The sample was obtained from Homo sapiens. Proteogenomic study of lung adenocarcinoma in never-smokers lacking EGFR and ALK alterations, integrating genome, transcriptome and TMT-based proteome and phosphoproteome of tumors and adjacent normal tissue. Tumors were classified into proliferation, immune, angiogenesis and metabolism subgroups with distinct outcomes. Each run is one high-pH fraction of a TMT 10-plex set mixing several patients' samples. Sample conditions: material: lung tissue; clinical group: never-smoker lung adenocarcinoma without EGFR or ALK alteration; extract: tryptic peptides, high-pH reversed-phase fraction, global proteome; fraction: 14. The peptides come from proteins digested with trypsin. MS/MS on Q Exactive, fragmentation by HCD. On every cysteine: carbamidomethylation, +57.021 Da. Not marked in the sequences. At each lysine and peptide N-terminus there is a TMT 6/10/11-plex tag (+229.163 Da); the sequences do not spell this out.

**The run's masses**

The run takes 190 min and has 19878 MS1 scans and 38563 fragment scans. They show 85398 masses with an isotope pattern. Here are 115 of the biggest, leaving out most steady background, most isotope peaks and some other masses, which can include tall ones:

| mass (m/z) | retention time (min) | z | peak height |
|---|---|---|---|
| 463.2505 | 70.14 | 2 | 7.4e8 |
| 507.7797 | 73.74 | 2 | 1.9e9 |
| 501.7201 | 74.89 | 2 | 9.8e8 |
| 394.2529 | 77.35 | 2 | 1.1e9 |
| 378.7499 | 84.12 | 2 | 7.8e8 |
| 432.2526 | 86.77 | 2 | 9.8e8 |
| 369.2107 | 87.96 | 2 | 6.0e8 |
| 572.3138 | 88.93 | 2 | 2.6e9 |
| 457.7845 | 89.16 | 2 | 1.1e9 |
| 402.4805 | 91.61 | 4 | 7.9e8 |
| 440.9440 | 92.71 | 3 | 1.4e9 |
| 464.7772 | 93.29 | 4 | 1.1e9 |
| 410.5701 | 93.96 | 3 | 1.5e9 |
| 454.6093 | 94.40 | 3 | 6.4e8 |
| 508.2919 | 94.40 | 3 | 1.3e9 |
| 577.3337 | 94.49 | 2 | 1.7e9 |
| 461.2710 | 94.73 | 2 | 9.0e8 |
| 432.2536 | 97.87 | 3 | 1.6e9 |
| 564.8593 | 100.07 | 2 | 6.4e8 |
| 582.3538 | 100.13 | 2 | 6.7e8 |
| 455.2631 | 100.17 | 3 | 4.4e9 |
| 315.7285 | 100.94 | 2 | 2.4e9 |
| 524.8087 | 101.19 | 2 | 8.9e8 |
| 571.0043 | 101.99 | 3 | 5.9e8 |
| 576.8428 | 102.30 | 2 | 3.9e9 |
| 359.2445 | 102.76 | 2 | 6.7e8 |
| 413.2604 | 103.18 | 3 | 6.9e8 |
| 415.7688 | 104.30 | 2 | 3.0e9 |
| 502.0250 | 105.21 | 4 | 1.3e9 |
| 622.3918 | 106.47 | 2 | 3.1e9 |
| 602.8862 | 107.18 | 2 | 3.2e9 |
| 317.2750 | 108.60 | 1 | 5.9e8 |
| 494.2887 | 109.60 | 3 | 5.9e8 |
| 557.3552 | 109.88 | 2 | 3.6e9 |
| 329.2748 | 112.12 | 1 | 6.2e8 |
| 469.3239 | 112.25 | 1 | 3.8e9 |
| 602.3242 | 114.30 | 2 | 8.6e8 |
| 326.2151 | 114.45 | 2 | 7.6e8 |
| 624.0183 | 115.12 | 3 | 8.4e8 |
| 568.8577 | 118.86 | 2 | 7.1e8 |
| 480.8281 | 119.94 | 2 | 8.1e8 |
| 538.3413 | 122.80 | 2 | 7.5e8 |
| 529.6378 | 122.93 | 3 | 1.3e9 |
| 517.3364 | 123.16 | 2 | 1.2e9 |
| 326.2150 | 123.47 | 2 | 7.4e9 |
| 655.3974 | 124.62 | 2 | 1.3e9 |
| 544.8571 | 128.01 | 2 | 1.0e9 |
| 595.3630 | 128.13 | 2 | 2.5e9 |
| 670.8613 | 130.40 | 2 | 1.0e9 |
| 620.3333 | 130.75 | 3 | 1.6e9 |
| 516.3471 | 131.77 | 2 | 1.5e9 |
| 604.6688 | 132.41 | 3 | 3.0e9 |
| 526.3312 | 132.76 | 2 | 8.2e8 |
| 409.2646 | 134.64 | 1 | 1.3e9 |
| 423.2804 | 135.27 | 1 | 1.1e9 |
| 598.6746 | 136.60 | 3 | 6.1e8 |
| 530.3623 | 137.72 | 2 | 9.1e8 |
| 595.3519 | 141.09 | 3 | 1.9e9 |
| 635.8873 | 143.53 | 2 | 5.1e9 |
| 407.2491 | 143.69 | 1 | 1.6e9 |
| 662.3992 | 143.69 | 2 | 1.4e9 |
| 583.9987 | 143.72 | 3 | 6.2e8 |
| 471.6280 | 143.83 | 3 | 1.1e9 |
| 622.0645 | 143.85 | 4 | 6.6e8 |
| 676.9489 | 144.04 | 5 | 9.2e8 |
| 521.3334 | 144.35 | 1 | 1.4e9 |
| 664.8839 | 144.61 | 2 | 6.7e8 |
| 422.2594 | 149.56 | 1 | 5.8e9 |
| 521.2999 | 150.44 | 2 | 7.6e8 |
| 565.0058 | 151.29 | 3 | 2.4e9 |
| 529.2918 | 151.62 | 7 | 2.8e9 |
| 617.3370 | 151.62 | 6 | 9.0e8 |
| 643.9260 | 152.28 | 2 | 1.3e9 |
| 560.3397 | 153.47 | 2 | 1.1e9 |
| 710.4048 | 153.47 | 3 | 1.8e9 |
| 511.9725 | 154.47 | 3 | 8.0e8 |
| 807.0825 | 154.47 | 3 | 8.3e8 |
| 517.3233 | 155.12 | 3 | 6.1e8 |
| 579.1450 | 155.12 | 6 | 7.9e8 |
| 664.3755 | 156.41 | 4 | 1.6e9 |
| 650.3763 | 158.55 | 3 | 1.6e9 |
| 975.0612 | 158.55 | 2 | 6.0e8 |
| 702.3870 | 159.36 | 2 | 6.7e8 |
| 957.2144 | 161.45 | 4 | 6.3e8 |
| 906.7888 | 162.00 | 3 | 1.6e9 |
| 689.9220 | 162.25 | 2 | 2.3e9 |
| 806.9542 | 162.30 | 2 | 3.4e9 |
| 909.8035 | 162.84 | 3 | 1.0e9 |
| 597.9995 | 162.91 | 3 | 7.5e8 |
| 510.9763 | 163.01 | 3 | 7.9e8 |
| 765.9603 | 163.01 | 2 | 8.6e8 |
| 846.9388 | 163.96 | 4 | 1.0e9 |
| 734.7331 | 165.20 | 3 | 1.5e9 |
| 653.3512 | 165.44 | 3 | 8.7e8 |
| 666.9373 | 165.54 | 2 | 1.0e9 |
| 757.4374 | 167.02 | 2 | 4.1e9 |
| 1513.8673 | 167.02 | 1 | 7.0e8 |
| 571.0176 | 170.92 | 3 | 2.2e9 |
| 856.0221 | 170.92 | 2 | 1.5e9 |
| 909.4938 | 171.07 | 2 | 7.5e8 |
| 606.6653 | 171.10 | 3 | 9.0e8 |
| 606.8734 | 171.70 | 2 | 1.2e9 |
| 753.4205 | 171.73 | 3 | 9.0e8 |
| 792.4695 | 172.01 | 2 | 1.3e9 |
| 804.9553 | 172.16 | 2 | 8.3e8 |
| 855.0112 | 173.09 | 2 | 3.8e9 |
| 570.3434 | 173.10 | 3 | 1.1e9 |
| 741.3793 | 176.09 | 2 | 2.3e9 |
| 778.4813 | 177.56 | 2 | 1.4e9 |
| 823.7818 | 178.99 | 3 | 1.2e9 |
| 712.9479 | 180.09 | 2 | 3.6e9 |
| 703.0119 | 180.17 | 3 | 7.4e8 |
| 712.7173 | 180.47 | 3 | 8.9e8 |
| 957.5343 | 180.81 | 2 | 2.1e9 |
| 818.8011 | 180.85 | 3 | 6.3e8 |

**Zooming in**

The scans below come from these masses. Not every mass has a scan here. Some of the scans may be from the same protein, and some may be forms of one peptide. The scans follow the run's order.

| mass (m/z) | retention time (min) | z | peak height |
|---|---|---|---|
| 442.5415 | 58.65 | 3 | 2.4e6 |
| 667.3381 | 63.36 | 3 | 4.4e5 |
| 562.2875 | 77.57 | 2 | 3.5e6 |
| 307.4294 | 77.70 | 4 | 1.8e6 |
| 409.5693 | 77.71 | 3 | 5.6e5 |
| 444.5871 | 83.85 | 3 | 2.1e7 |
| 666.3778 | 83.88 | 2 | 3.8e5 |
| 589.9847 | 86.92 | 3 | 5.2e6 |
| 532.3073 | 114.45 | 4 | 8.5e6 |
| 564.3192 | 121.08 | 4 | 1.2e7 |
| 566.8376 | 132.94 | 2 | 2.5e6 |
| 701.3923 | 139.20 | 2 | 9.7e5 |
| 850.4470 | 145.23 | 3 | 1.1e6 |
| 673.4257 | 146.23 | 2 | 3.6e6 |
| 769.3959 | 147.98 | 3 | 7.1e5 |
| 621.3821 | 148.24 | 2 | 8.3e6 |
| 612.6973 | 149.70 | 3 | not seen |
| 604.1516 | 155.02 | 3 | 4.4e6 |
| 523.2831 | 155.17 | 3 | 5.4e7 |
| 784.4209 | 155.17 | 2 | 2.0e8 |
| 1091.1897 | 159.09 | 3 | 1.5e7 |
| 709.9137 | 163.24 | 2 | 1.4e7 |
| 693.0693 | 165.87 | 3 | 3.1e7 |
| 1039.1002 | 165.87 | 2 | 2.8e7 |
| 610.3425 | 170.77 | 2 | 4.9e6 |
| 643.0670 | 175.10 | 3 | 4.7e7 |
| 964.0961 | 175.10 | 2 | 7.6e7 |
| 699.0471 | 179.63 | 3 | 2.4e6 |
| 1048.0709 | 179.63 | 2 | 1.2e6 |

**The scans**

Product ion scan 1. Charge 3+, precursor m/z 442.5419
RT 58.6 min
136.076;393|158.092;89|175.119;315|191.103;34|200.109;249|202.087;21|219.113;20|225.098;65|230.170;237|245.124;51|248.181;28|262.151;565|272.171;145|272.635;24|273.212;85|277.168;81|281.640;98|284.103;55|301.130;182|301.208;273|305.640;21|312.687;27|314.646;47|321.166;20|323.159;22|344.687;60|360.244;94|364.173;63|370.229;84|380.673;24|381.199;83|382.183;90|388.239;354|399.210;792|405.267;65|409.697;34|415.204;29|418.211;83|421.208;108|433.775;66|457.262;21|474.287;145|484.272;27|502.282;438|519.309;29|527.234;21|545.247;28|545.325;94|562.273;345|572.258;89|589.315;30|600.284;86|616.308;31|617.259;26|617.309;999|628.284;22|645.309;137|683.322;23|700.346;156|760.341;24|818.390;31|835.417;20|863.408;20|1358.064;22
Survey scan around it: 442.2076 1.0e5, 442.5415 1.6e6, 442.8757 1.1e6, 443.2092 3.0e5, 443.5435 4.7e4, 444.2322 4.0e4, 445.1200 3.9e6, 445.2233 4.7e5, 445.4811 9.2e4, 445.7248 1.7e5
Ranked matches: {"ASNDM[Oxidation]YHSR": "near certain, 99%"}
Protein: Cystatin-C (CST3, P01034)
Interpreted peaks: y1 = 175.119 | y2 = 262.151 | y3 = 399.210 | y3^2+ = 200.109 | y4 = 562.273 | y4^2+ = 281.640 | b1 = 301.208 | b2 = 388.239 | b3 = 502.282 | b4 = 617.309 | y1-17 = 158.092 | y2-17 = 245.124 | y3-18 = 381.199 | y3-17 = 382.183 | y3-18^2+ = 191.103 | y4-17 = 545.247 | y4-18^2+ = 272.635 | y5-64 = 645.309 | y6-64 = 760.341 | b2-18 = 370.229 | b3-18 = 484.272 | b4-17 = 600.284 | b5-64 = 700.346 | b6-64 = 863.408 | a1 = 273.212 | a2 = 360.244 | a3 = 474.287 | a4 = 589.315 | precursor-64^3+ = 421.208 | HS internal = 225.098 | YH internal = 301.130 | imm(Y) = 136.076 | intact tag = 230.170

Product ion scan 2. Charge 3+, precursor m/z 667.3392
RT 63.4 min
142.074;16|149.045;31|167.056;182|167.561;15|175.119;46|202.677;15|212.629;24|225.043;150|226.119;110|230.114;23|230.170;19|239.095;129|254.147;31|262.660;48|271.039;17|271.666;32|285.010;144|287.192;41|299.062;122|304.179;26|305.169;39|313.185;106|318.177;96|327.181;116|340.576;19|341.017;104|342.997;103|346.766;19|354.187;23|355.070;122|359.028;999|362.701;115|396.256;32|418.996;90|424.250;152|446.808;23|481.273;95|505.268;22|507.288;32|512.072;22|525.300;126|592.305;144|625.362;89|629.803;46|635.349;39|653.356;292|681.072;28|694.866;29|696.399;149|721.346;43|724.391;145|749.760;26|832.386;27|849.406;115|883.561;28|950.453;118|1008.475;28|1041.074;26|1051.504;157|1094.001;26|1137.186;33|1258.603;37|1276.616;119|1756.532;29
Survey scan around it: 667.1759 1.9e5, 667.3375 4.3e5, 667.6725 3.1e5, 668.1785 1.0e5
Ranked matches: {"GHTQAPQTTQESQTTR": "near certain, 99%"}
Protein: Mucin-4 (MUC4, Q99102)
Interpreted peaks: y1 = 175.119 | y4 = 505.268 | y5 = 592.305 | y6 = 721.346 | y7 = 849.406 | y8 = 950.453 | y9 = 1051.504 | y11 = 1276.616 | b1 = 287.192 | b2 = 424.250 | b2^2+ = 212.629 | b3 = 525.300 | b4 = 653.356 | b4^2+ = 327.181 | b5 = 724.391 | b5^2+ = 362.701 | y7-17 = 832.386 | y11-18 = 1258.603 | y11-18^2+ = 629.803 | b3-18 = 507.288 | b3-18^2+ = 254.147 | b4-18 = 635.349 | b4-18^2+ = 318.177 | b5-17^2+ = 354.187 | a2 = 396.256 | a4 = 625.362 | a5 = 696.399 | intact tag = 230.170

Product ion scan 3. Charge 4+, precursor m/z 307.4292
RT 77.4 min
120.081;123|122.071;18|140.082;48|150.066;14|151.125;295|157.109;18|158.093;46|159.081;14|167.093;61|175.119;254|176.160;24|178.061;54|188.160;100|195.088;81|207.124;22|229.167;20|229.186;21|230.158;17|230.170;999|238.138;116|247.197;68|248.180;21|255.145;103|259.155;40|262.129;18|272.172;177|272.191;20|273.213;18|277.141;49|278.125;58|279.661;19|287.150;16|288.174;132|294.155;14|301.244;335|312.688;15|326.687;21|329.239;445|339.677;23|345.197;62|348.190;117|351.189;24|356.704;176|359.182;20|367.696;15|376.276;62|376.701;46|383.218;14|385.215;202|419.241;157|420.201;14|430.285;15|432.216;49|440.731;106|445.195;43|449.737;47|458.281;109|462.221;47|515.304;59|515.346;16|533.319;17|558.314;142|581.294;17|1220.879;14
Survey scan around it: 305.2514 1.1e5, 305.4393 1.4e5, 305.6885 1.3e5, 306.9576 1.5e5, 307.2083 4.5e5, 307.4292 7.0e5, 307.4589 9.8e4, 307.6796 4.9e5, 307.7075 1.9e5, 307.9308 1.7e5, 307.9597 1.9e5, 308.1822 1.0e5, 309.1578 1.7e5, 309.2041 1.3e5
Ranked matches: {"VEGHRFPR": "near certain, 99%"}
Protein: Aminoacylase-1 (ACY1, Q03154)
Interpreted peaks: y1 = 175.119 | y2 = 272.172 | y3 = 419.241 | y4^2+ = 288.174 | y5^2+ = 356.704 | y5^3+ = 238.138 | y6^2+ = 385.215 | y7^2+ = 449.737 | b1 = 329.239 | b2 = 458.281 | b3 = 515.304 | b4^2+ = 326.687 | y1-18 = 157.109 | y1-17 = 158.093 | y2-17 = 255.145 | y4-17 = 558.314 | y4-17^2+ = 279.661 | y5-17^2+ = 348.190 | y6-17^2+ = 376.701 | y7-18^2+ = 440.731 | a1 = 301.244 | a2 = 430.285 | GH-28 internal = 167.093 | GH internal = 195.088 | GHR internal = 351.189 | imm(F) = 120.081 | intact tag = 230.170

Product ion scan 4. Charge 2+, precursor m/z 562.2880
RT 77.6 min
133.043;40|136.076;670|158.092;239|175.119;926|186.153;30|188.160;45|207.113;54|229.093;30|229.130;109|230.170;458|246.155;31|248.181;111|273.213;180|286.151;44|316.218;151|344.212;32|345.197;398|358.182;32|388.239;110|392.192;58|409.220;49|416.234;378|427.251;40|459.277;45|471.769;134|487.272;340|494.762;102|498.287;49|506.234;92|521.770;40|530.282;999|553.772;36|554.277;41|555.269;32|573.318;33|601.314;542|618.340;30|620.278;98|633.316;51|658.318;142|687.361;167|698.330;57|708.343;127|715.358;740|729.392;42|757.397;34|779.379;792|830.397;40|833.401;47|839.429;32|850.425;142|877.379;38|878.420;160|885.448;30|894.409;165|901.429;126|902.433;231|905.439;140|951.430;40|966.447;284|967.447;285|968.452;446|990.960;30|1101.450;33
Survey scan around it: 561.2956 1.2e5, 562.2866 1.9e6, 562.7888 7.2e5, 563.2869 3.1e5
Ranked matches: {"DAANNYAR": "near certain, 99%"}
Protein: Tubulin alpha-1A chain (TUBA1A, Q71U36) (or a close relative)
Interpreted peaks: y1 = 175.119 | y2 = 246.155 | y3 = 409.220 | y6 = 708.343 | y7 = 779.379 | b1 = 345.197 | b2 = 416.234 | b3 = 487.272 | b4 = 601.314 | b5 = 715.358 | b6 = 878.420 | y1-17 = 158.092 | y2-17 = 229.130 | y3-17 = 392.192 | y4-17 = 506.234 | y5-17 = 620.278 | b5-17 = 698.330 | a2 = 388.239 | a3 = 459.277 | a4 = 573.318 | a5 = 687.361 | a6 = 850.425 | precursor-17^2+ = 553.772 | NN internal = 229.093 | imm(Y) = 136.076 | intact tag = 230.170 | precursor-17^2+ isotope = 554.277

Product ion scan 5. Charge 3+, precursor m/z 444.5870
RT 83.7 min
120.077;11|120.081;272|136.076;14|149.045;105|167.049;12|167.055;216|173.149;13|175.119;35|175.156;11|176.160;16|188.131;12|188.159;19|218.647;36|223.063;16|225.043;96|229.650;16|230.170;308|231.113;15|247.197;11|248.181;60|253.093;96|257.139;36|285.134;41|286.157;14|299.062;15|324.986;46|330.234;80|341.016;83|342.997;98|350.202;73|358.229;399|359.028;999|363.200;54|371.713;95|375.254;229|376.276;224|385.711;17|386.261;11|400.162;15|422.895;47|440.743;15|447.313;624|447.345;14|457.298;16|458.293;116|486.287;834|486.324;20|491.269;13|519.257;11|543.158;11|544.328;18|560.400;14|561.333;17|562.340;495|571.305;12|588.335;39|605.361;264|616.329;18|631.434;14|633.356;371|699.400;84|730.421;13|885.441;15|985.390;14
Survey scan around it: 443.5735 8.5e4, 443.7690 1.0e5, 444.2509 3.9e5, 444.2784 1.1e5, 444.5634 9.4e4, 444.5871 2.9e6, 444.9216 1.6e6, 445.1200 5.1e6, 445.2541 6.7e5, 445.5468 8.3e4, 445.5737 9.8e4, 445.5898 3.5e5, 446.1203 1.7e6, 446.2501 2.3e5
Ranked matches: {"QQFHDAK": "near certain, 99%"}
Protein: Threonine--tRNA ligase 1, cytoplasmic (TARS1, P26639)
Interpreted peaks: y1 = 376.276 | y2 = 447.313 | y3 = 562.340 | y4 = 699.400 | y4^2+ = 350.202 | b1 = 358.229 | b2 = 486.287 | b3 = 633.356 | b4^2+ = 385.711 | b5 = 885.441 | y3-18 = 544.328 | b3-17 = 616.329 | a1 = 330.234 | a2 = 458.293 | a3 = 605.361 | HD internal = 253.093 | FH-28 internal = 257.139 | FH internal = 285.134 | FHD internal = 400.162 | imm(F) = 120.081 | intact tag = 230.170

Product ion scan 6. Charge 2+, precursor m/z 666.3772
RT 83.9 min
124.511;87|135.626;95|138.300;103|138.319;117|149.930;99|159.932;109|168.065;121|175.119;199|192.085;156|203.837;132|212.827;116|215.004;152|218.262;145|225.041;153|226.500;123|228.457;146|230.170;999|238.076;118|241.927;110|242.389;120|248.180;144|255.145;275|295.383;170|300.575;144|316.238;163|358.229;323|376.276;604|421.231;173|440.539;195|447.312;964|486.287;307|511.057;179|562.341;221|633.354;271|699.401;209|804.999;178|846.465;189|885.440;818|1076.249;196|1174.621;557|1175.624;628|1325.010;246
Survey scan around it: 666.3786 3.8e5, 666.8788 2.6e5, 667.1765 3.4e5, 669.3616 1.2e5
The same neutral mass as scan 5, at another charge and at about the same time. Shared peaks include that scan's b1, b2, b3, b5, y1, y2, y3 and y4.
Ranked matches: {"QQFHDAK": "near certain, 99%"}
Protein: Threonine--tRNA ligase 1, cytoplasmic (TARS1, P26639)
Interpreted peaks: y1 = 376.276 | y2 = 447.312 | y3 = 562.341 | y4 = 699.401 | y5 = 846.465 | b1 = 358.229 | b2 = 486.287 | b3 = 633.354 | b5 = 885.440 | intact tag = 230.170

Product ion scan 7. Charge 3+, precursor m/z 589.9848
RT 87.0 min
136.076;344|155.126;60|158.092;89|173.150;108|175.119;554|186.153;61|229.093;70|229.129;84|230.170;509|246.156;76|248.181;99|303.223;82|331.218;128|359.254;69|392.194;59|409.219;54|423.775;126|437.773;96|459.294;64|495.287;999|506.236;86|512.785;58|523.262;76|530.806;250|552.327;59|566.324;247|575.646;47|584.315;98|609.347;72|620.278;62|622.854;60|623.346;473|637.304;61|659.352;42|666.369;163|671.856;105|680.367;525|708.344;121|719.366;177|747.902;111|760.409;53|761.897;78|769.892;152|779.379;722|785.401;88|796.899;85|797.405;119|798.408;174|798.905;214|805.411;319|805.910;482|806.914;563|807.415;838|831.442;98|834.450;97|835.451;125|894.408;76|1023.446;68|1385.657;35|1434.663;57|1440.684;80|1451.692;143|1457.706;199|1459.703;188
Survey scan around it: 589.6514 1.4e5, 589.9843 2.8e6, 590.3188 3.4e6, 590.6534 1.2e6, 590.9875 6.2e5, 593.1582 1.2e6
Compared with scan 4, this peptide measures about 644.37 Da heavier. Recurring here: scan 4's y1, y2, y3, y6 and y7.
Ranked matches: {"TGKEDAANNYAR": "near certain, 99%"}
Protein: Tubulin alpha-1A chain (TUBA1A, Q71U36) (or a close relative)
Interpreted peaks: y1 = 175.119 | y2 = 246.156 | y3 = 409.219 | y4 = 523.262 | y5 = 637.304 | y6 = 708.344 | y7 = 779.379 | y8 = 894.408 | y9 = 1023.446 | y11^2+ = 719.366 | b1 = 331.218 | b4^2+ = 437.773 | b5^2+ = 495.287 | b6^2+ = 530.806 | b7^2+ = 566.324 | b8^2+ = 623.346 | b9^2+ = 680.367 | b10^2+ = 761.897 | y1-17 = 158.092 | y2-17 = 229.129 | y3-17 = 392.194 | y4-17 = 506.236 | y5-17 = 620.278 | b9-17^2+ = 671.856 | a1 = 303.223 | NN internal = 229.093 | GKED internal = 659.352 | imm(Y) = 136.076 | intact tag = 230.170

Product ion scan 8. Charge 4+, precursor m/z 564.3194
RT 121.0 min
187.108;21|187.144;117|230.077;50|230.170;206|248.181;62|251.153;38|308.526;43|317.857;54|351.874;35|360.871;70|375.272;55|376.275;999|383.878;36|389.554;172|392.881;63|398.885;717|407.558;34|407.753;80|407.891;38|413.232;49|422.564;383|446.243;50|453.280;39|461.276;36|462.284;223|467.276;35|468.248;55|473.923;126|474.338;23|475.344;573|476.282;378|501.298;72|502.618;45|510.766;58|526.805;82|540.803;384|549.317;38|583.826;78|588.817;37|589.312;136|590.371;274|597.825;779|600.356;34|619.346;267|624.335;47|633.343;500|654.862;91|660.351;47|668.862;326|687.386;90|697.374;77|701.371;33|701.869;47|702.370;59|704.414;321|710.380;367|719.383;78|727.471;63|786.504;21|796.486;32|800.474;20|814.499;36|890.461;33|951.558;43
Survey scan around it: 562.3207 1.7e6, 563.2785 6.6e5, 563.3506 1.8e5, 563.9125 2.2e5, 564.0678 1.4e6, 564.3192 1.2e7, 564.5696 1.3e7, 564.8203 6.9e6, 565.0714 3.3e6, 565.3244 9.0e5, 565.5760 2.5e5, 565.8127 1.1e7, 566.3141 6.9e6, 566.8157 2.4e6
Ranked matches: {"RDLLSHENAATLNDVK": "near certain, 99%"}
Protein: Calcium uniporter protein, mitochondrial (MCU, Q8NE86)
Interpreted peaks: y1 = 376.275 | y2 = 475.344 | y3 = 590.371 | y4 = 704.414 | b2 = 501.298 | b2^2+ = 251.153 | b4 = 727.471 | b5 = 814.499 | b5^2+ = 407.753 | b6 = 951.558 | b6^2+ = 476.282 | b6^3+ = 317.857 | b7^2+ = 540.803 | b7^3+ = 360.871 | b8^2+ = 597.825 | b8^3+ = 398.885 | b9^2+ = 633.343 | b9^3+ = 422.564 | b10^2+ = 668.862 | b10^3+ = 446.243 | b11^2+ = 719.383 | b14^2+ = 890.461 | y4-17 = 687.386 | y5-17 = 800.474 | b5-18 = 796.486 | b6-18^2+ = 467.276 | b8-18^2+ = 588.817 | b8-17^2+ = 589.312 | b9-18^2+ = 624.335 | b10-17^2+ = 660.351 | b11-18^2+ = 710.380 | a5 = 786.504 | ND internal = 230.077 | intact tag = 230.170

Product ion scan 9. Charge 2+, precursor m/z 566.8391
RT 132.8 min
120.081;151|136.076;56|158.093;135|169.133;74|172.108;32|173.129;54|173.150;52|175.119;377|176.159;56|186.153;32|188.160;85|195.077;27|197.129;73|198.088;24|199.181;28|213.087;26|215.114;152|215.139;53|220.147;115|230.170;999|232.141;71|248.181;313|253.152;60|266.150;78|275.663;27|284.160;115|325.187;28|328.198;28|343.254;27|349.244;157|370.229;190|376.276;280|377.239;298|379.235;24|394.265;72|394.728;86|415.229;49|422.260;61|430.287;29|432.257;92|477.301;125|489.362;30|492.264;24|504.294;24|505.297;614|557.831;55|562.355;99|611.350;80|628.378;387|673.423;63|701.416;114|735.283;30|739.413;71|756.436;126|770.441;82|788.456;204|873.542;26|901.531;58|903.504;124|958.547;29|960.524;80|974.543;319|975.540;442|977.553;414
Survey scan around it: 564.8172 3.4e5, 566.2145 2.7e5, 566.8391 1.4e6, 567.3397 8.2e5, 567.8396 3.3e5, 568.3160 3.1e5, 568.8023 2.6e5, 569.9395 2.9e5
Ranked matches: {"FQPVSIGR": "near certain, 99%"}
Protein: Mucin-4 (MUC4, Q99102)
Interpreted peaks: y1 = 175.119 | y2 = 232.141 | y4 = 432.257 | y6 = 628.378 | y7 = 756.436 | b1 = 377.239 | b2 = 505.297 | b4 = 701.416 | b5 = 788.456 | b6 = 901.531 | b7 = 958.547 | y1-17 = 158.093 | y2-17 = 215.114 | y3-17 = 328.198 | y4-17 = 415.229 | y6-17 = 611.350 | y7-17 = 739.413 | b5-18 = 770.441 | a1 = 349.244 | a2 = 477.301 | a4 = 673.423 | a6 = 873.542 | precursor-18^2+ = 557.831 | PV-28 internal = 169.133 | PV internal = 197.129 | PVS-18 internal = 266.150 | PVS internal = 284.160 | QPV internal = 325.187 | imm(F) = 120.081 | intact tag = 230.170

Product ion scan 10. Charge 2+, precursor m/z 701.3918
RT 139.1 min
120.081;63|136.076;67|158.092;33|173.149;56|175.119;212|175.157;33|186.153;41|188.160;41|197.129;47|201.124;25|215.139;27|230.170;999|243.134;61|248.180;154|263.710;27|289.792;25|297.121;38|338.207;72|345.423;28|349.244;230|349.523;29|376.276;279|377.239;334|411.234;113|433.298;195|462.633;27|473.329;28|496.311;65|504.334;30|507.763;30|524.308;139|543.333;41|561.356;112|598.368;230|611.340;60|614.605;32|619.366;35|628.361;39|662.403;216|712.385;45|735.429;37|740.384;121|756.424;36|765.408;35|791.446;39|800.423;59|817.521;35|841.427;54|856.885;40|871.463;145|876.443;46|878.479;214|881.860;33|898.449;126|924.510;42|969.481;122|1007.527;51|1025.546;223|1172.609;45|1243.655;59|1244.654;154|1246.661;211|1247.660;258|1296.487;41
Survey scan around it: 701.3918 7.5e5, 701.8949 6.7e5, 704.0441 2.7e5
Ranked matches: {"FFSETGAGK": "near certain, 99%"}
Protein: Tubulin alpha-1A chain (TUBA1A, Q71U36) (or a close relative)
Interpreted peaks: y1 = 376.276 | y2 = 433.298 | y3 = 504.334 | y4 = 561.356 | y5 = 662.403 | y6 = 791.446 | y7 = 878.479 | y8 = 1025.546 | b1 = 377.239 | b2 = 524.308 | b3 = 611.340 | b4 = 740.384 | b5 = 841.427 | b6 = 898.449 | b7 = 969.481 | y8-18 = 1007.527 | a1 = 349.244 | a2 = 496.311 | a4 = 712.385 | imm(F) = 120.081 | intact tag = 230.170

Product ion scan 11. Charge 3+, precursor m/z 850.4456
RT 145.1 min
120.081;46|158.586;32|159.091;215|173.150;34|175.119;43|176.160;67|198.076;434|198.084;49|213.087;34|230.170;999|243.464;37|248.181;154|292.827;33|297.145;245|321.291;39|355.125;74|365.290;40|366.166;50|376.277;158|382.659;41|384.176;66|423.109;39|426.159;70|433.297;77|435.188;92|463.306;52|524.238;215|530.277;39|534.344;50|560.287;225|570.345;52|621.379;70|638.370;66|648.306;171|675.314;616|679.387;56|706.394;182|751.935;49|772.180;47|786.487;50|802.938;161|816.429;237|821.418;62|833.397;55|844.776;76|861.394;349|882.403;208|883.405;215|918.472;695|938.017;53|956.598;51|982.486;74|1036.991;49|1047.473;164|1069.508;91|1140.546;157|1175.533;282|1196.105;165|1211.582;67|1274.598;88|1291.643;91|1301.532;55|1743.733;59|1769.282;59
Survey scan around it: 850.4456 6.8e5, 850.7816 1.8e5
Ranked matches: {"TNDDWWQVKPDENSK": "near certain, 99%"}
Protein: Rho GTPase-activating protein 12 (ARHGAP12, Q8IWW6)
Interpreted peaks: y1 = 376.277 | y2 = 463.306 | y4 = 706.394 | y5 = 821.418 | y6 = 918.472 | y7^2+ = 638.370 | y9^2+ = 751.935 | y11^2+ = 938.017 | b3 = 560.287 | b4 = 675.314 | b5 = 861.394 | b6 = 1047.473 | b7 = 1175.533 | b8 = 1274.598 | b9^2+ = 816.429 | y8-17^2+ = 679.387 | a5 = 833.397 | precursor-17^3+ = 844.776 | PD internal = 213.087 | KPD internal = 570.345 | imm(W) = 159.091 | intact tag = 230.170

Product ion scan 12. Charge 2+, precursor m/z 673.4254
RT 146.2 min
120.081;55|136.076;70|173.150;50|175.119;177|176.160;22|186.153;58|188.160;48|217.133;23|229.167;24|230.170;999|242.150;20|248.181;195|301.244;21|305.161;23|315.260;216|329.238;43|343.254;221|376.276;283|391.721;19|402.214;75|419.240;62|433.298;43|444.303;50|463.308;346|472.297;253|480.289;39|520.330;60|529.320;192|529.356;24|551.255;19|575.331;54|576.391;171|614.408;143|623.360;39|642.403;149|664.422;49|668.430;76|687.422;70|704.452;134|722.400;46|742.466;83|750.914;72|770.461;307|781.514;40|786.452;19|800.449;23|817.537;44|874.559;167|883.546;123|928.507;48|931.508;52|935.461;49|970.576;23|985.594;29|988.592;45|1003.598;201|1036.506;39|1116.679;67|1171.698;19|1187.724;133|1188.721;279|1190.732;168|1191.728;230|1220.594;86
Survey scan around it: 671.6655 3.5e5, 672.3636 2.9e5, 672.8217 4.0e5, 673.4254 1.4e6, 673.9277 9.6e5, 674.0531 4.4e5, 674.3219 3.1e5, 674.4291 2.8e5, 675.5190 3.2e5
Ranked matches: {"IEGLQISK": "near certain, 99%"}
Protein: Integrin alpha-4 (ITGA4, P13612)
Interpreted peaks: y1 = 376.276 | y2 = 463.308 | y3 = 576.391 | y4 = 704.452 | y5 = 817.537 | y6 = 874.559 | y7 = 1003.598 | b1 = 343.254 | b2 = 472.297 | b3 = 529.320 | b4 = 642.403 | b5 = 770.461 | b6 = 883.546 | b7 = 970.576 | y4-17 = 687.422 | y7-18 = 985.594 | a1 = 315.260 | a2 = 444.303 | a4 = 614.408 | a5 = 742.466 | precursor-18^2+ = 664.422 | LQ internal = 242.150 | intact tag = 230.170

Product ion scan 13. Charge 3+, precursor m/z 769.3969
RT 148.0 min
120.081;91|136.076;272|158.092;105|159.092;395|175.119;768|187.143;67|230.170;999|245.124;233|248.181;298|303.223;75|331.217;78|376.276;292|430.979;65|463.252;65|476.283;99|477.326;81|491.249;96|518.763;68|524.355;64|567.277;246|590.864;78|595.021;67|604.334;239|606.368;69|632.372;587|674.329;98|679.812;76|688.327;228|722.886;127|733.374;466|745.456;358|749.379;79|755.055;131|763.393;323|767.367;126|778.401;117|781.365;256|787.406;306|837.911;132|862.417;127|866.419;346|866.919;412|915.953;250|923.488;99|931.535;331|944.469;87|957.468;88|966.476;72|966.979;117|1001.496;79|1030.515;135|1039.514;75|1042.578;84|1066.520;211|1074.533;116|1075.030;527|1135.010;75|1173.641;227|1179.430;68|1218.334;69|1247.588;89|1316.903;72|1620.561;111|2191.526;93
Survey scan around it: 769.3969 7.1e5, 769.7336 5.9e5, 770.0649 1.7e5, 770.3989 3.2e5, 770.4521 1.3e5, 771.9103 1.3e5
Ranked matches: {"TCLEERDNQWLGVTLSR": "near certain, 99%"}
Protein: Integrin alpha-4 (ITGA4, P13612)
Interpreted peaks: y1 = 175.119 | y4 = 476.283 | y6 = 632.372 | y7 = 745.456 | y8 = 931.535 | y10 = 1173.641 | y12^2+ = 722.886 | y13^2+ = 787.406 | b1 = 331.217 | b2 = 491.249 | b3 = 604.334 | b4 = 733.374 | b5 = 862.417 | b7^2+ = 567.277 | b8 = 1247.588 | b9^2+ = 688.327 | b10^2+ = 781.365 | b11^2+ = 837.911 | b12^2+ = 866.419 | b13^2+ = 915.953 | b14^2+ = 966.476 | y1-17 = 158.092 | y2-17 = 245.124 | y13-18^2+ = 778.401 | b6-17 = 1001.496 | b9-17^2+ = 679.812 | b14-18^2+ = 957.468 | a1 = 303.223 | a2 = 463.252 | precursor-18^3+ = 763.393 | imm(W) = 159.092 | intact tag = 230.170 | b12^2+ isotope = 866.919 | b14^2+ isotope = 966.979

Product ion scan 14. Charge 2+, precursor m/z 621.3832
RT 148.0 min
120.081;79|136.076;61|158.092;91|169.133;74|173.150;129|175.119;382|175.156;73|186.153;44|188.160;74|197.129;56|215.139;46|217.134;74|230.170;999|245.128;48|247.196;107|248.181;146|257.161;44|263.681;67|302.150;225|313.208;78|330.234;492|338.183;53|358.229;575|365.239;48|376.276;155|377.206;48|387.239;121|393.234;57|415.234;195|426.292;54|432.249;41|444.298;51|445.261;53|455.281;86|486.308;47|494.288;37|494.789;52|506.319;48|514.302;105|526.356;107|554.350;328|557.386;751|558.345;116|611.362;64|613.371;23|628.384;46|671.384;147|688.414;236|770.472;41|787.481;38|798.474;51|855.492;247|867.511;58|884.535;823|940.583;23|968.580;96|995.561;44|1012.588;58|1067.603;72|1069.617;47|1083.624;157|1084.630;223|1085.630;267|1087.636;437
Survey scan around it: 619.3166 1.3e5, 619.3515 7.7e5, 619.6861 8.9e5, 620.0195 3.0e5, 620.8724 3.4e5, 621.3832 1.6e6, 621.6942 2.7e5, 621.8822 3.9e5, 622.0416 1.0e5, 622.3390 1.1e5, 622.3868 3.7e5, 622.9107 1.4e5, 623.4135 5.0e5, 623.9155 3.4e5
Ranked matches: {"QPVPFGLVR": "near certain, 99%"}
Protein: NADPH:adrenodoxin oxidoreductase, mitochondrial (FDXR, P22570)
Interpreted peaks: y1 = 175.119 | y6 = 688.414 | y7 = 787.481 | y8 = 884.535 | b1 = 358.229 | b2 = 455.281 | b3 = 554.350 | b5 = 798.474 | b6 = 855.492 | b7 = 968.580 | y1-17 = 158.092 | y2-17 = 257.161 | y6-17 = 671.384 | y8-17 = 867.511 | a1 = 330.234 | a3 = 526.356 | a5 = 770.472 | a7 = 940.583 | PV-28 internal = 169.133 | PV internal = 197.129 | PF-28 internal = 217.134 | PF internal = 245.128 | PFG internal = 302.150 | PFGL internal = 415.234 | PFGLV internal = 514.302 | imm(F) = 120.081 | intact tag = 230.170

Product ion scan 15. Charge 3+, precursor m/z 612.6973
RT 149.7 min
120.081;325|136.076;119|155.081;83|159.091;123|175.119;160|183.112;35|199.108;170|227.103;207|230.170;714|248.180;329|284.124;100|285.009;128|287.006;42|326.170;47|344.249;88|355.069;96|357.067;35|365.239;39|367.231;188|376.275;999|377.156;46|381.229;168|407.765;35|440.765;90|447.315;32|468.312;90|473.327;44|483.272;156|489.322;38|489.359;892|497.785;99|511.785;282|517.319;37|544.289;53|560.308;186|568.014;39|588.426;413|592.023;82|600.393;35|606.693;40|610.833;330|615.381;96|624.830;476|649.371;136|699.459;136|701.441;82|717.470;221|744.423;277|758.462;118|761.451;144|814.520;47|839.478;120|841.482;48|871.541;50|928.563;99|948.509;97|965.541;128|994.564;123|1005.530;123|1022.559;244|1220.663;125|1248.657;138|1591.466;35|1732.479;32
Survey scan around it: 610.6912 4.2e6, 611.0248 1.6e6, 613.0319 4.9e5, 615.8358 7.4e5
Ranked matches: {"RVFEFGGPEVLK": "near certain, 99%"}
Protein: Quinone oxidoreductase (CRYZ, Q08257)
Interpreted peaks: y1 = 376.275 | y2 = 489.359 | y3 = 588.426 | y4 = 717.470 | y5 = 814.520 | y5^2+ = 407.765 | y6 = 871.541 | y7 = 928.563 | b4 = 761.451 | b4^2+ = 381.229 | b6 = 965.541 | b6^2+ = 483.272 | b7 = 1022.559 | b7^2+ = 511.785 | b8^2+ = 560.308 | b9 = 1248.657 | b9^2+ = 624.830 | y4-18 = 699.459 | b2-17 = 468.312 | b3-17 = 615.381 | b4-17 = 744.423 | b6-17 = 948.509 | b7-17 = 1005.530 | a7 = 994.564 | a9 = 1220.663 | precursor-18^3+ = 606.693 | GP internal = 155.081 | PE-28 internal = 199.108 | PE internal = 227.103 | GPE internal = 284.124 | PEV internal = 326.170 | imm(F) = 120.081 | intact tag = 230.170

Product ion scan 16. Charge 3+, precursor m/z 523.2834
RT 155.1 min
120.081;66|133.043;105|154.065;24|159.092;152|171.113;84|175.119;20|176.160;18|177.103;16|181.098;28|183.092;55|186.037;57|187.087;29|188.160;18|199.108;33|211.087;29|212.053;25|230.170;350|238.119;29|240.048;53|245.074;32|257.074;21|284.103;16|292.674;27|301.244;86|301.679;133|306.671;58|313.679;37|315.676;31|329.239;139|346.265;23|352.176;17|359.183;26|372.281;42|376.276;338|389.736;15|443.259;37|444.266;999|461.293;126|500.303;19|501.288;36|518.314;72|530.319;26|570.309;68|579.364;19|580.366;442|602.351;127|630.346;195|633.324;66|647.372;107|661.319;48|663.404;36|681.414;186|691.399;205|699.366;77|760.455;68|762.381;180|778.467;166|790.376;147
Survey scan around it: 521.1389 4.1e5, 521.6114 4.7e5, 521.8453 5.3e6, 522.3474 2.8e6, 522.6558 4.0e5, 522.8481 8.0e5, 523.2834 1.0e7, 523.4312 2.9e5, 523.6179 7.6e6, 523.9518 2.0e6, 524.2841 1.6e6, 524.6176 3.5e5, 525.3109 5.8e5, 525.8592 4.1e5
Ranked matches: {"VDWCPTGFK": "near certain, 99%"}
Protein: Tubulin alpha-1A chain (TUBA1A, Q71U36) (or a close relative)
Interpreted peaks: y1 = 376.276 | y3 = 580.366 | y4 = 681.414 | y5 = 778.467 | y5^2+ = 389.736 | b1 = 329.239 | b2 = 444.266 | b3 = 630.346 | b4 = 790.376 | y4-18 = 663.404 | y5-18 = 760.455 | a1 = 301.244 | a3 = 602.351 | a4 = 762.381 | PT-28 internal = 171.113 | PT-18 internal = 181.098 | PT internal = 199.108 | imm(F) = 120.081 | imm(C(cam)) = 133.043 | imm(W) = 159.092 | intact tag = 230.170

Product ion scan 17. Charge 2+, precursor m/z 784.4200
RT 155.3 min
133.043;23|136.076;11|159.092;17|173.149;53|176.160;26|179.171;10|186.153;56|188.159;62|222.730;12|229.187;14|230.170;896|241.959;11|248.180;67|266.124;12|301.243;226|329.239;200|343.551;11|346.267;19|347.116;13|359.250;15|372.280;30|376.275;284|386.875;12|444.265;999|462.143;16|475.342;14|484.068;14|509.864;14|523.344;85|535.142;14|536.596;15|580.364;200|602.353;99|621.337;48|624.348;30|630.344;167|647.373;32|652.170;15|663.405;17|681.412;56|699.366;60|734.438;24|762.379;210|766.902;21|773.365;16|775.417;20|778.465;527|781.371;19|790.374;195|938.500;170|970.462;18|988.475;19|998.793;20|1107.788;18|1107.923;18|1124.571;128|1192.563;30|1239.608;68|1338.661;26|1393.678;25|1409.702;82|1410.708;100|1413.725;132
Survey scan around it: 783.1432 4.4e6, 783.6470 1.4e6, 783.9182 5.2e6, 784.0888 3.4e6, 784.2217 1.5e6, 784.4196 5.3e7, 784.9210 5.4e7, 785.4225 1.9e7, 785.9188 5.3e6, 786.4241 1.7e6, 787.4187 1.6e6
The same neutral mass as scan 16, at another charge and at about the same time. Shared peaks include scan 16's b1, b2, b3, b4, y1, y3, y4 and y5.
Ranked matches: {"VDWCPTGFK": "near certain, 99%"}
Protein: Tubulin alpha-1A chain (TUBA1A, Q71U36) (or a close relative)
Interpreted peaks: y1 = 376.275 | y2 = 523.344 | y3 = 580.364 | y4 = 681.412 | y5 = 778.465 | y6 = 938.500 | y7 = 1124.571 | y8 = 1239.608 | b1 = 329.239 | b2 = 444.265 | b3 = 630.344 | b4 = 790.374 | b6 = 988.475 | b8 = 1192.563 | y1-17 = 359.250 | y4-18 = 663.405 | b6-18 = 970.462 | a1 = 301.243 | a3 = 602.353 | a4 = 762.379 | precursor-18^2+ = 775.417 | WC internal = 347.116 | DWC internal = 462.143 | imm(C(cam)) = 133.043 | imm(W) = 159.092 | intact tag = 230.170

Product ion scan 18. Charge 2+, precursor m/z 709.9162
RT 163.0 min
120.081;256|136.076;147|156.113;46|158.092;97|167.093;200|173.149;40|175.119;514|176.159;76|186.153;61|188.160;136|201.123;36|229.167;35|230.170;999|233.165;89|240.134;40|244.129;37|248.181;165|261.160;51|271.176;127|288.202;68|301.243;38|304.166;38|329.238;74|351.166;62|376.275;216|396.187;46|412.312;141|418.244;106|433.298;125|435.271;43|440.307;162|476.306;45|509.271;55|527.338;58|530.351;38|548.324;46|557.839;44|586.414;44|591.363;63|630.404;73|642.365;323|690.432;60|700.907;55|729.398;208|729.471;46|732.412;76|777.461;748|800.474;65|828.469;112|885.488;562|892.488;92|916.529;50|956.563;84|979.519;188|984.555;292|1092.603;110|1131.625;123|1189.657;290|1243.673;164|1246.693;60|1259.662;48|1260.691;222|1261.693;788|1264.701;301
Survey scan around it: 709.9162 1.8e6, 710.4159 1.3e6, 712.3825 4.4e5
Ranked matches: {"PISDSVGVFLR": "near certain, 99%"}
Protein: Calcium uniporter protein, mitochondrial (MCU, Q8NE86)
Interpreted peaks: y1 = 175.119 | y2 = 288.202 | y3 = 435.271 | y5 = 591.363 | y6 = 690.432 | y7 = 777.461 | y8 = 892.488 | y9 = 979.519 | y10 = 1092.603 | b2 = 440.307 | b3 = 527.338 | b4 = 642.365 | b5 = 729.398 | b6 = 828.469 | b7 = 885.488 | b8 = 984.555 | b9 = 1131.625 | y1-17 = 158.092 | y2-17 = 271.176 | y3-17 = 418.244 | a2 = 412.312 | a6 = 800.474 | a8 = 956.563 | precursor-18^2+ = 700.907 | IS internal = 201.123 | FL-28 internal = 233.165 | SVG internal = 244.129 | FL internal = 261.160 | GVF internal = 304.166 | imm(F) = 120.081 | intact tag = 230.170

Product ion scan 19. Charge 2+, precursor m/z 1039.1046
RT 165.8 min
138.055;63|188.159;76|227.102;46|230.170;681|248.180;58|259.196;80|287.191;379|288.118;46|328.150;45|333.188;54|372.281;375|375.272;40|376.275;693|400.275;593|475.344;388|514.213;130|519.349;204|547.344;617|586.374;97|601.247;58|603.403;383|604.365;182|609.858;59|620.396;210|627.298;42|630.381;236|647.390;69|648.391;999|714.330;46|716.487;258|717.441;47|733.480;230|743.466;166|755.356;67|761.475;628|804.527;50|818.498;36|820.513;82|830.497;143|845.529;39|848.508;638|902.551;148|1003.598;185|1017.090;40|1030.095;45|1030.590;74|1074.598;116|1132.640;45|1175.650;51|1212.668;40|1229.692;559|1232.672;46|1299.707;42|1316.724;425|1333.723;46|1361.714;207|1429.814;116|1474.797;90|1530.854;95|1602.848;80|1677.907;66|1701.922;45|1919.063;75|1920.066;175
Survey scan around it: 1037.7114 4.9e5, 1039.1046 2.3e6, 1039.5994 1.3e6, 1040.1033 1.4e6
Ranked matches: {"GLFTISPETGEIQVK": "near certain, 99%"}
Protein: Protocadherin-1 (PCDH1, Q08174)
Interpreted peaks: y1 = 376.275 | y2 = 475.344 | y3 = 603.403 | y4 = 716.487 | y5 = 845.529 | y6 = 902.551 | y7 = 1003.598 | y8 = 1132.640 | y9 = 1229.692 | y10 = 1316.724 | y11 = 1429.814 | y12 = 1530.854 | b1 = 287.191 | b2 = 400.275 | b3 = 547.344 | b4 = 648.391 | b5 = 761.475 | b6 = 848.508 | b8 = 1074.598 | b9 = 1175.650 | b10 = 1232.672 | b11 = 1361.714 | b12 = 1474.797 | b13 = 1602.848 | b14 = 1701.922 | y3-17 = 586.374 | y9-17 = 1212.668 | y10-17 = 1299.707 | b4-18 = 630.381 | b5-18 = 743.466 | b6-18 = 830.497 | a1 = 259.196 | a2 = 372.281 | a3 = 519.349 | a4 = 620.396 | a5 = 733.480 | a6 = 820.513 | a11 = 1333.723 | precursor-18^2+ = 1030.095 | precursor-17^2+ = 1030.590 | PE internal = 227.102 | ETG internal = 288.118 | PET internal = 328.150 | PETGE internal = 514.213 | PETGEI internal = 627.298 | intact tag = 230.170

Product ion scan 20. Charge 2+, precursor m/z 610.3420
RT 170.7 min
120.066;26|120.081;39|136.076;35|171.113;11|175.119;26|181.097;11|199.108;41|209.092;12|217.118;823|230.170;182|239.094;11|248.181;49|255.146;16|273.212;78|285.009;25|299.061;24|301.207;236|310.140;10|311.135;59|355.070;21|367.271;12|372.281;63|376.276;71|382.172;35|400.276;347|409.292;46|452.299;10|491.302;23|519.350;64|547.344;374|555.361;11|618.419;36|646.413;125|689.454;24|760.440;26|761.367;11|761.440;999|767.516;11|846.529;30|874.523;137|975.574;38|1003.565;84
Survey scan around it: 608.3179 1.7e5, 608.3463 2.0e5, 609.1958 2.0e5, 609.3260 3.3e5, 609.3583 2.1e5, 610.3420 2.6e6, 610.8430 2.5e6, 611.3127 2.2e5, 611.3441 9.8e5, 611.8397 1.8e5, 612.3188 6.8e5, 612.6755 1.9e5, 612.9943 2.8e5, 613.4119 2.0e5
Ranked matches: {"AVFVDLEPT": "near certain, 99%"}
Protein: Tubulin alpha-1A chain (TUBA1A, Q71U36) (or a close relative)
Interpreted peaks: y1 = 120.066 | y2 = 217.118 | b1 = 301.207 | b2 = 400.276 | b3 = 547.344 | b4 = 646.413 | b5 = 761.440 | b6 = 874.523 | b7 = 1003.565 | y2-18 = 199.108 | a1 = 273.212 | a2 = 372.281 | a3 = 519.350 | a4 = 618.419 | a6 = 846.529 | a7 = 975.574 | imm(F) = 120.081 | intact tag = 230.170

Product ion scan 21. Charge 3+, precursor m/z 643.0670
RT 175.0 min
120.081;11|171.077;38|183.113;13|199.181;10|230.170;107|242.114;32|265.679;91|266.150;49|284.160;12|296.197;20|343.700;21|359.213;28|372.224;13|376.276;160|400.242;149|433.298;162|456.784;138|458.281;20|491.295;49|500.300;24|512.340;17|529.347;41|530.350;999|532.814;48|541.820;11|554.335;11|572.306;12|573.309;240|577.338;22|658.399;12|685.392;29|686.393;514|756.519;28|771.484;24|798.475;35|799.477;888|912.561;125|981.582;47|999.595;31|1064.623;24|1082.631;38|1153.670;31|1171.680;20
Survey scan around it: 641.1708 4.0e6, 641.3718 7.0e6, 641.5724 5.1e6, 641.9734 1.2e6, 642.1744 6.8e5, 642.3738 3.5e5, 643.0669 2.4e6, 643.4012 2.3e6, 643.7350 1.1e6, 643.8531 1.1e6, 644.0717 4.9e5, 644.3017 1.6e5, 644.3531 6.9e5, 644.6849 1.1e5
Ranked matches: {"EVDILISTALIPGK": "near certain, 99%"}
Protein: NAD(P) transhydrogenase, mitochondrial (NNT, Q13423)
Interpreted peaks: y1 = 376.276 | y2 = 433.298 | y3 = 530.350 | y3^2+ = 265.679 | y5 = 756.519 | b1 = 359.213 | b2 = 458.281 | b3 = 573.309 | b4 = 686.393 | b5 = 799.477 | b6 = 912.561 | b7 = 999.595 | b9 = 1171.680 | y3-18 = 512.340 | b7-18 = 981.582 | b8-18 = 1082.631 | b9-18 = 1153.670 | a4 = 658.399 | a5 = 771.484 | intact tag = 230.170

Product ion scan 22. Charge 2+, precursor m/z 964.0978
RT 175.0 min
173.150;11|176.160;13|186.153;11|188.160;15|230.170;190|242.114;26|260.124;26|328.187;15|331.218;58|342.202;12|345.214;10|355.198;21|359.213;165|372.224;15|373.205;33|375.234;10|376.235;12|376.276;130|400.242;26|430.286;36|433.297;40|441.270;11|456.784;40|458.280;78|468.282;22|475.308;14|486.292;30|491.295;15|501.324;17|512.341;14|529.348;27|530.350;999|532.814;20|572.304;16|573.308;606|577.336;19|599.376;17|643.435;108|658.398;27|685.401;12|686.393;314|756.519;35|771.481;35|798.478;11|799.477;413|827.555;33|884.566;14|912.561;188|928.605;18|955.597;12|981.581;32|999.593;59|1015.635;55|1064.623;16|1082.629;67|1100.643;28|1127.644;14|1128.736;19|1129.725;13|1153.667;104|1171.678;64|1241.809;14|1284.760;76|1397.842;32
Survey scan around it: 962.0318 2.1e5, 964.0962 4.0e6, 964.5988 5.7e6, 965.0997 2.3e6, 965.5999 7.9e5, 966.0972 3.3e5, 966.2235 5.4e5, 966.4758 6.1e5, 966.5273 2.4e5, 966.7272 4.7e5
Same neutral mass as scan 21, at another charge and at about the same time. Shared peaks include that scan's b5, b6, b7, b9, y1, y2, y3 and y5.
Ranked matches: {"EVDILISTALIPGK": "near certain, 99%"}
Protein: NAD(P) transhydrogenase, mitochondrial (NNT, Q13423)
Interpreted peaks: y1 = 376.276 | y2 = 433.297 | y3 = 530.350 | y4 = 643.435 | y5 = 756.519 | y6 = 827.555 | y7 = 928.605 | y8 = 1015.635 | y10 = 1241.809 | b1 = 359.213 | b2 = 458.280 | b3 = 573.308 | b4 = 686.393 | b5 = 799.477 | b6 = 912.561 | b7 = 999.593 | b8 = 1100.643 | b9 = 1171.678 | b10 = 1284.760 | b11 = 1397.842 | y3-18 = 512.341 | b7-18 = 981.581 | b8-18 = 1082.629 | b9-18 = 1153.667 | a1 = 331.218 | a2 = 430.286 | a4 = 658.398 | a5 = 771.481 | a6 = 884.566 | STA-18 internal = 242.114 | STA internal = 260.124 | VDI internal = 328.187 | DIL internal = 342.202 | ISTA internal = 373.205 | VDIL internal = 441.270 | intact tag = 230.170

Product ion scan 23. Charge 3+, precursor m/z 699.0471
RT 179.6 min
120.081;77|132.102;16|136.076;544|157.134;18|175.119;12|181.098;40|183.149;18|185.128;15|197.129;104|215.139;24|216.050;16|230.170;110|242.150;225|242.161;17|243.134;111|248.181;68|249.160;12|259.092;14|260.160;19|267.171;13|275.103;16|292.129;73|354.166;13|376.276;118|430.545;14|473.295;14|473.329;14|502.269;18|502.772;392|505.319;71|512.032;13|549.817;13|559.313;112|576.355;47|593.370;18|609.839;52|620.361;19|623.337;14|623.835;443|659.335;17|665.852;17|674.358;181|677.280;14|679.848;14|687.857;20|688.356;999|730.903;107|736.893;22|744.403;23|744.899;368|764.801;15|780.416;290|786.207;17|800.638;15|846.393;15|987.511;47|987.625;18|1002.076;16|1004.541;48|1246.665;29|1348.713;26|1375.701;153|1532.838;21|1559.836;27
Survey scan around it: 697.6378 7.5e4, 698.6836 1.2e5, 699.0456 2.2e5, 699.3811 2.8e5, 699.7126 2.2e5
Ranked matches: {"FRLENDLEELALYQI": "near certain, 99%"}
Protein: Bifunctional coenzyme A synthase (COASY, Q13057)
Interpreted peaks: y1 = 132.102 | y2 = 260.160 | b2^2+ = 267.171 | b6 = 1004.541 | b6^2+ = 502.772 | b7^2+ = 559.313 | b8 = 1246.665 | b8^2+ = 623.835 | b9 = 1375.701 | b9^2+ = 688.356 | b10^2+ = 744.899 | b11 = 1559.836 | b11^2+ = 780.416 | y2-18 = 242.150 | y2-17 = 243.134 | b6-17 = 987.511 | b9-17^2+ = 679.848 | LA-28 internal = 157.134 | LA internal = 185.128 | EE internal = 259.092 | YQ internal = 292.129 | imm(F) = 120.081 | imm(Y) = 136.076 | intact tag = 230.170

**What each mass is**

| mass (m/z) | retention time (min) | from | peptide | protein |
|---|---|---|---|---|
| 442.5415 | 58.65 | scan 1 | ASNDM[Oxidation]YHSR | CST3 |
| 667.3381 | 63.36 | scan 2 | GHTQAPQTTQESQTTR | MUC4 |
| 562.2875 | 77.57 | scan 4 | DAANNYAR | TUBA1A (or a close relative) |
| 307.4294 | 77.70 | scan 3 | VEGHRFPR | ACY1 |
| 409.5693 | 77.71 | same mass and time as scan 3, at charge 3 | VEGHRFPR | ACY1 |
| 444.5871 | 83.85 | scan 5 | QQFHDAK | TARS1 |
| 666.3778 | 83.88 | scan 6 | QQFHDAK | TARS1 |
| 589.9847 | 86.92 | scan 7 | TGKEDAANNYAR | TUBA1A (or a close relative) |
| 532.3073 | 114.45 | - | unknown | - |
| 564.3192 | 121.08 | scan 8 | RDLLSHENAATLNDVK | MCU |
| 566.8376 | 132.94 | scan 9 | FQPVSIGR | MUC4 |
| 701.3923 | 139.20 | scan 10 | FFSETGAGK | TUBA1A (or a close relative) |
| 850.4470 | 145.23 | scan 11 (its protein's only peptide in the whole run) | TNDDWWQVKPDENSK | ARHGAP12 (rests on one peptide) |
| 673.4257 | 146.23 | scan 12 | IEGLQISK | ITGA4 |
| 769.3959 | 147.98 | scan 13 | TCLEERDNQWLGVTLSR | ITGA4 |
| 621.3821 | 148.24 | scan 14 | QPVPFGLVR | FDXR |
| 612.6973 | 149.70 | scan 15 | RVFEFGGPEVLK | CRYZ |
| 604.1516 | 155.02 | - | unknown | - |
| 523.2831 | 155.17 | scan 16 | VDWCPTGFK | TUBA1A (or a close relative) |
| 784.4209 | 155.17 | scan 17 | VDWCPTGFK | TUBA1A (or a close relative) |
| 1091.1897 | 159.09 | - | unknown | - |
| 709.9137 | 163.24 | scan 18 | PISDSVGVFLR | MCU |
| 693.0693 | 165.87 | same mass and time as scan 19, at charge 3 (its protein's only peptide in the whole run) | GLFTISPETGEIQVK | PCDH1 (rests on one peptide) |
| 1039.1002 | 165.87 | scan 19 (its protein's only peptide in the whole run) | GLFTISPETGEIQVK | PCDH1 (rests on one peptide) |
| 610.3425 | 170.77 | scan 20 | AVFVDLEPT | TUBA1A (or a close relative) |
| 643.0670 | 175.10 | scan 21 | EVDILISTALIPGK | NNT |
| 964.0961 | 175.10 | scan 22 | EVDILISTALIPGK | NNT |
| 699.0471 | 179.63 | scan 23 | FRLENDLEELALYQI | COASY |
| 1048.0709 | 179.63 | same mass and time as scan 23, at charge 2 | FRLENDLEELALYQI | COASY |

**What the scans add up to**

- Scans 2 and 9: 2 peptides of Mucin-4 (MUC4, Q99102). These scans cover residues 638-653 and 4594-4601 of its 5412 residues.
- Scans 4, 7, 10, 16, 17 and 20: 5 peptides of Tubulin alpha-1A chain (TUBA1A, Q71U36). These scans cover residues 52-60, 65-73, 94-105 and 344-352 of its 451 residues. Each could also come from a close relative.
- Scans 8 and 18: 2 peptides of Calcium uniporter protein, mitochondrial (MCU, Q8NE86). These scans cover residues 103-113 and 165-180 of its 351 residues.
- Scans 12 and 13: 2 peptides of Integrin alpha-4 (ITGA4, P13612). These scans cover residues 117-133 and 418-425 of its 1032 residues.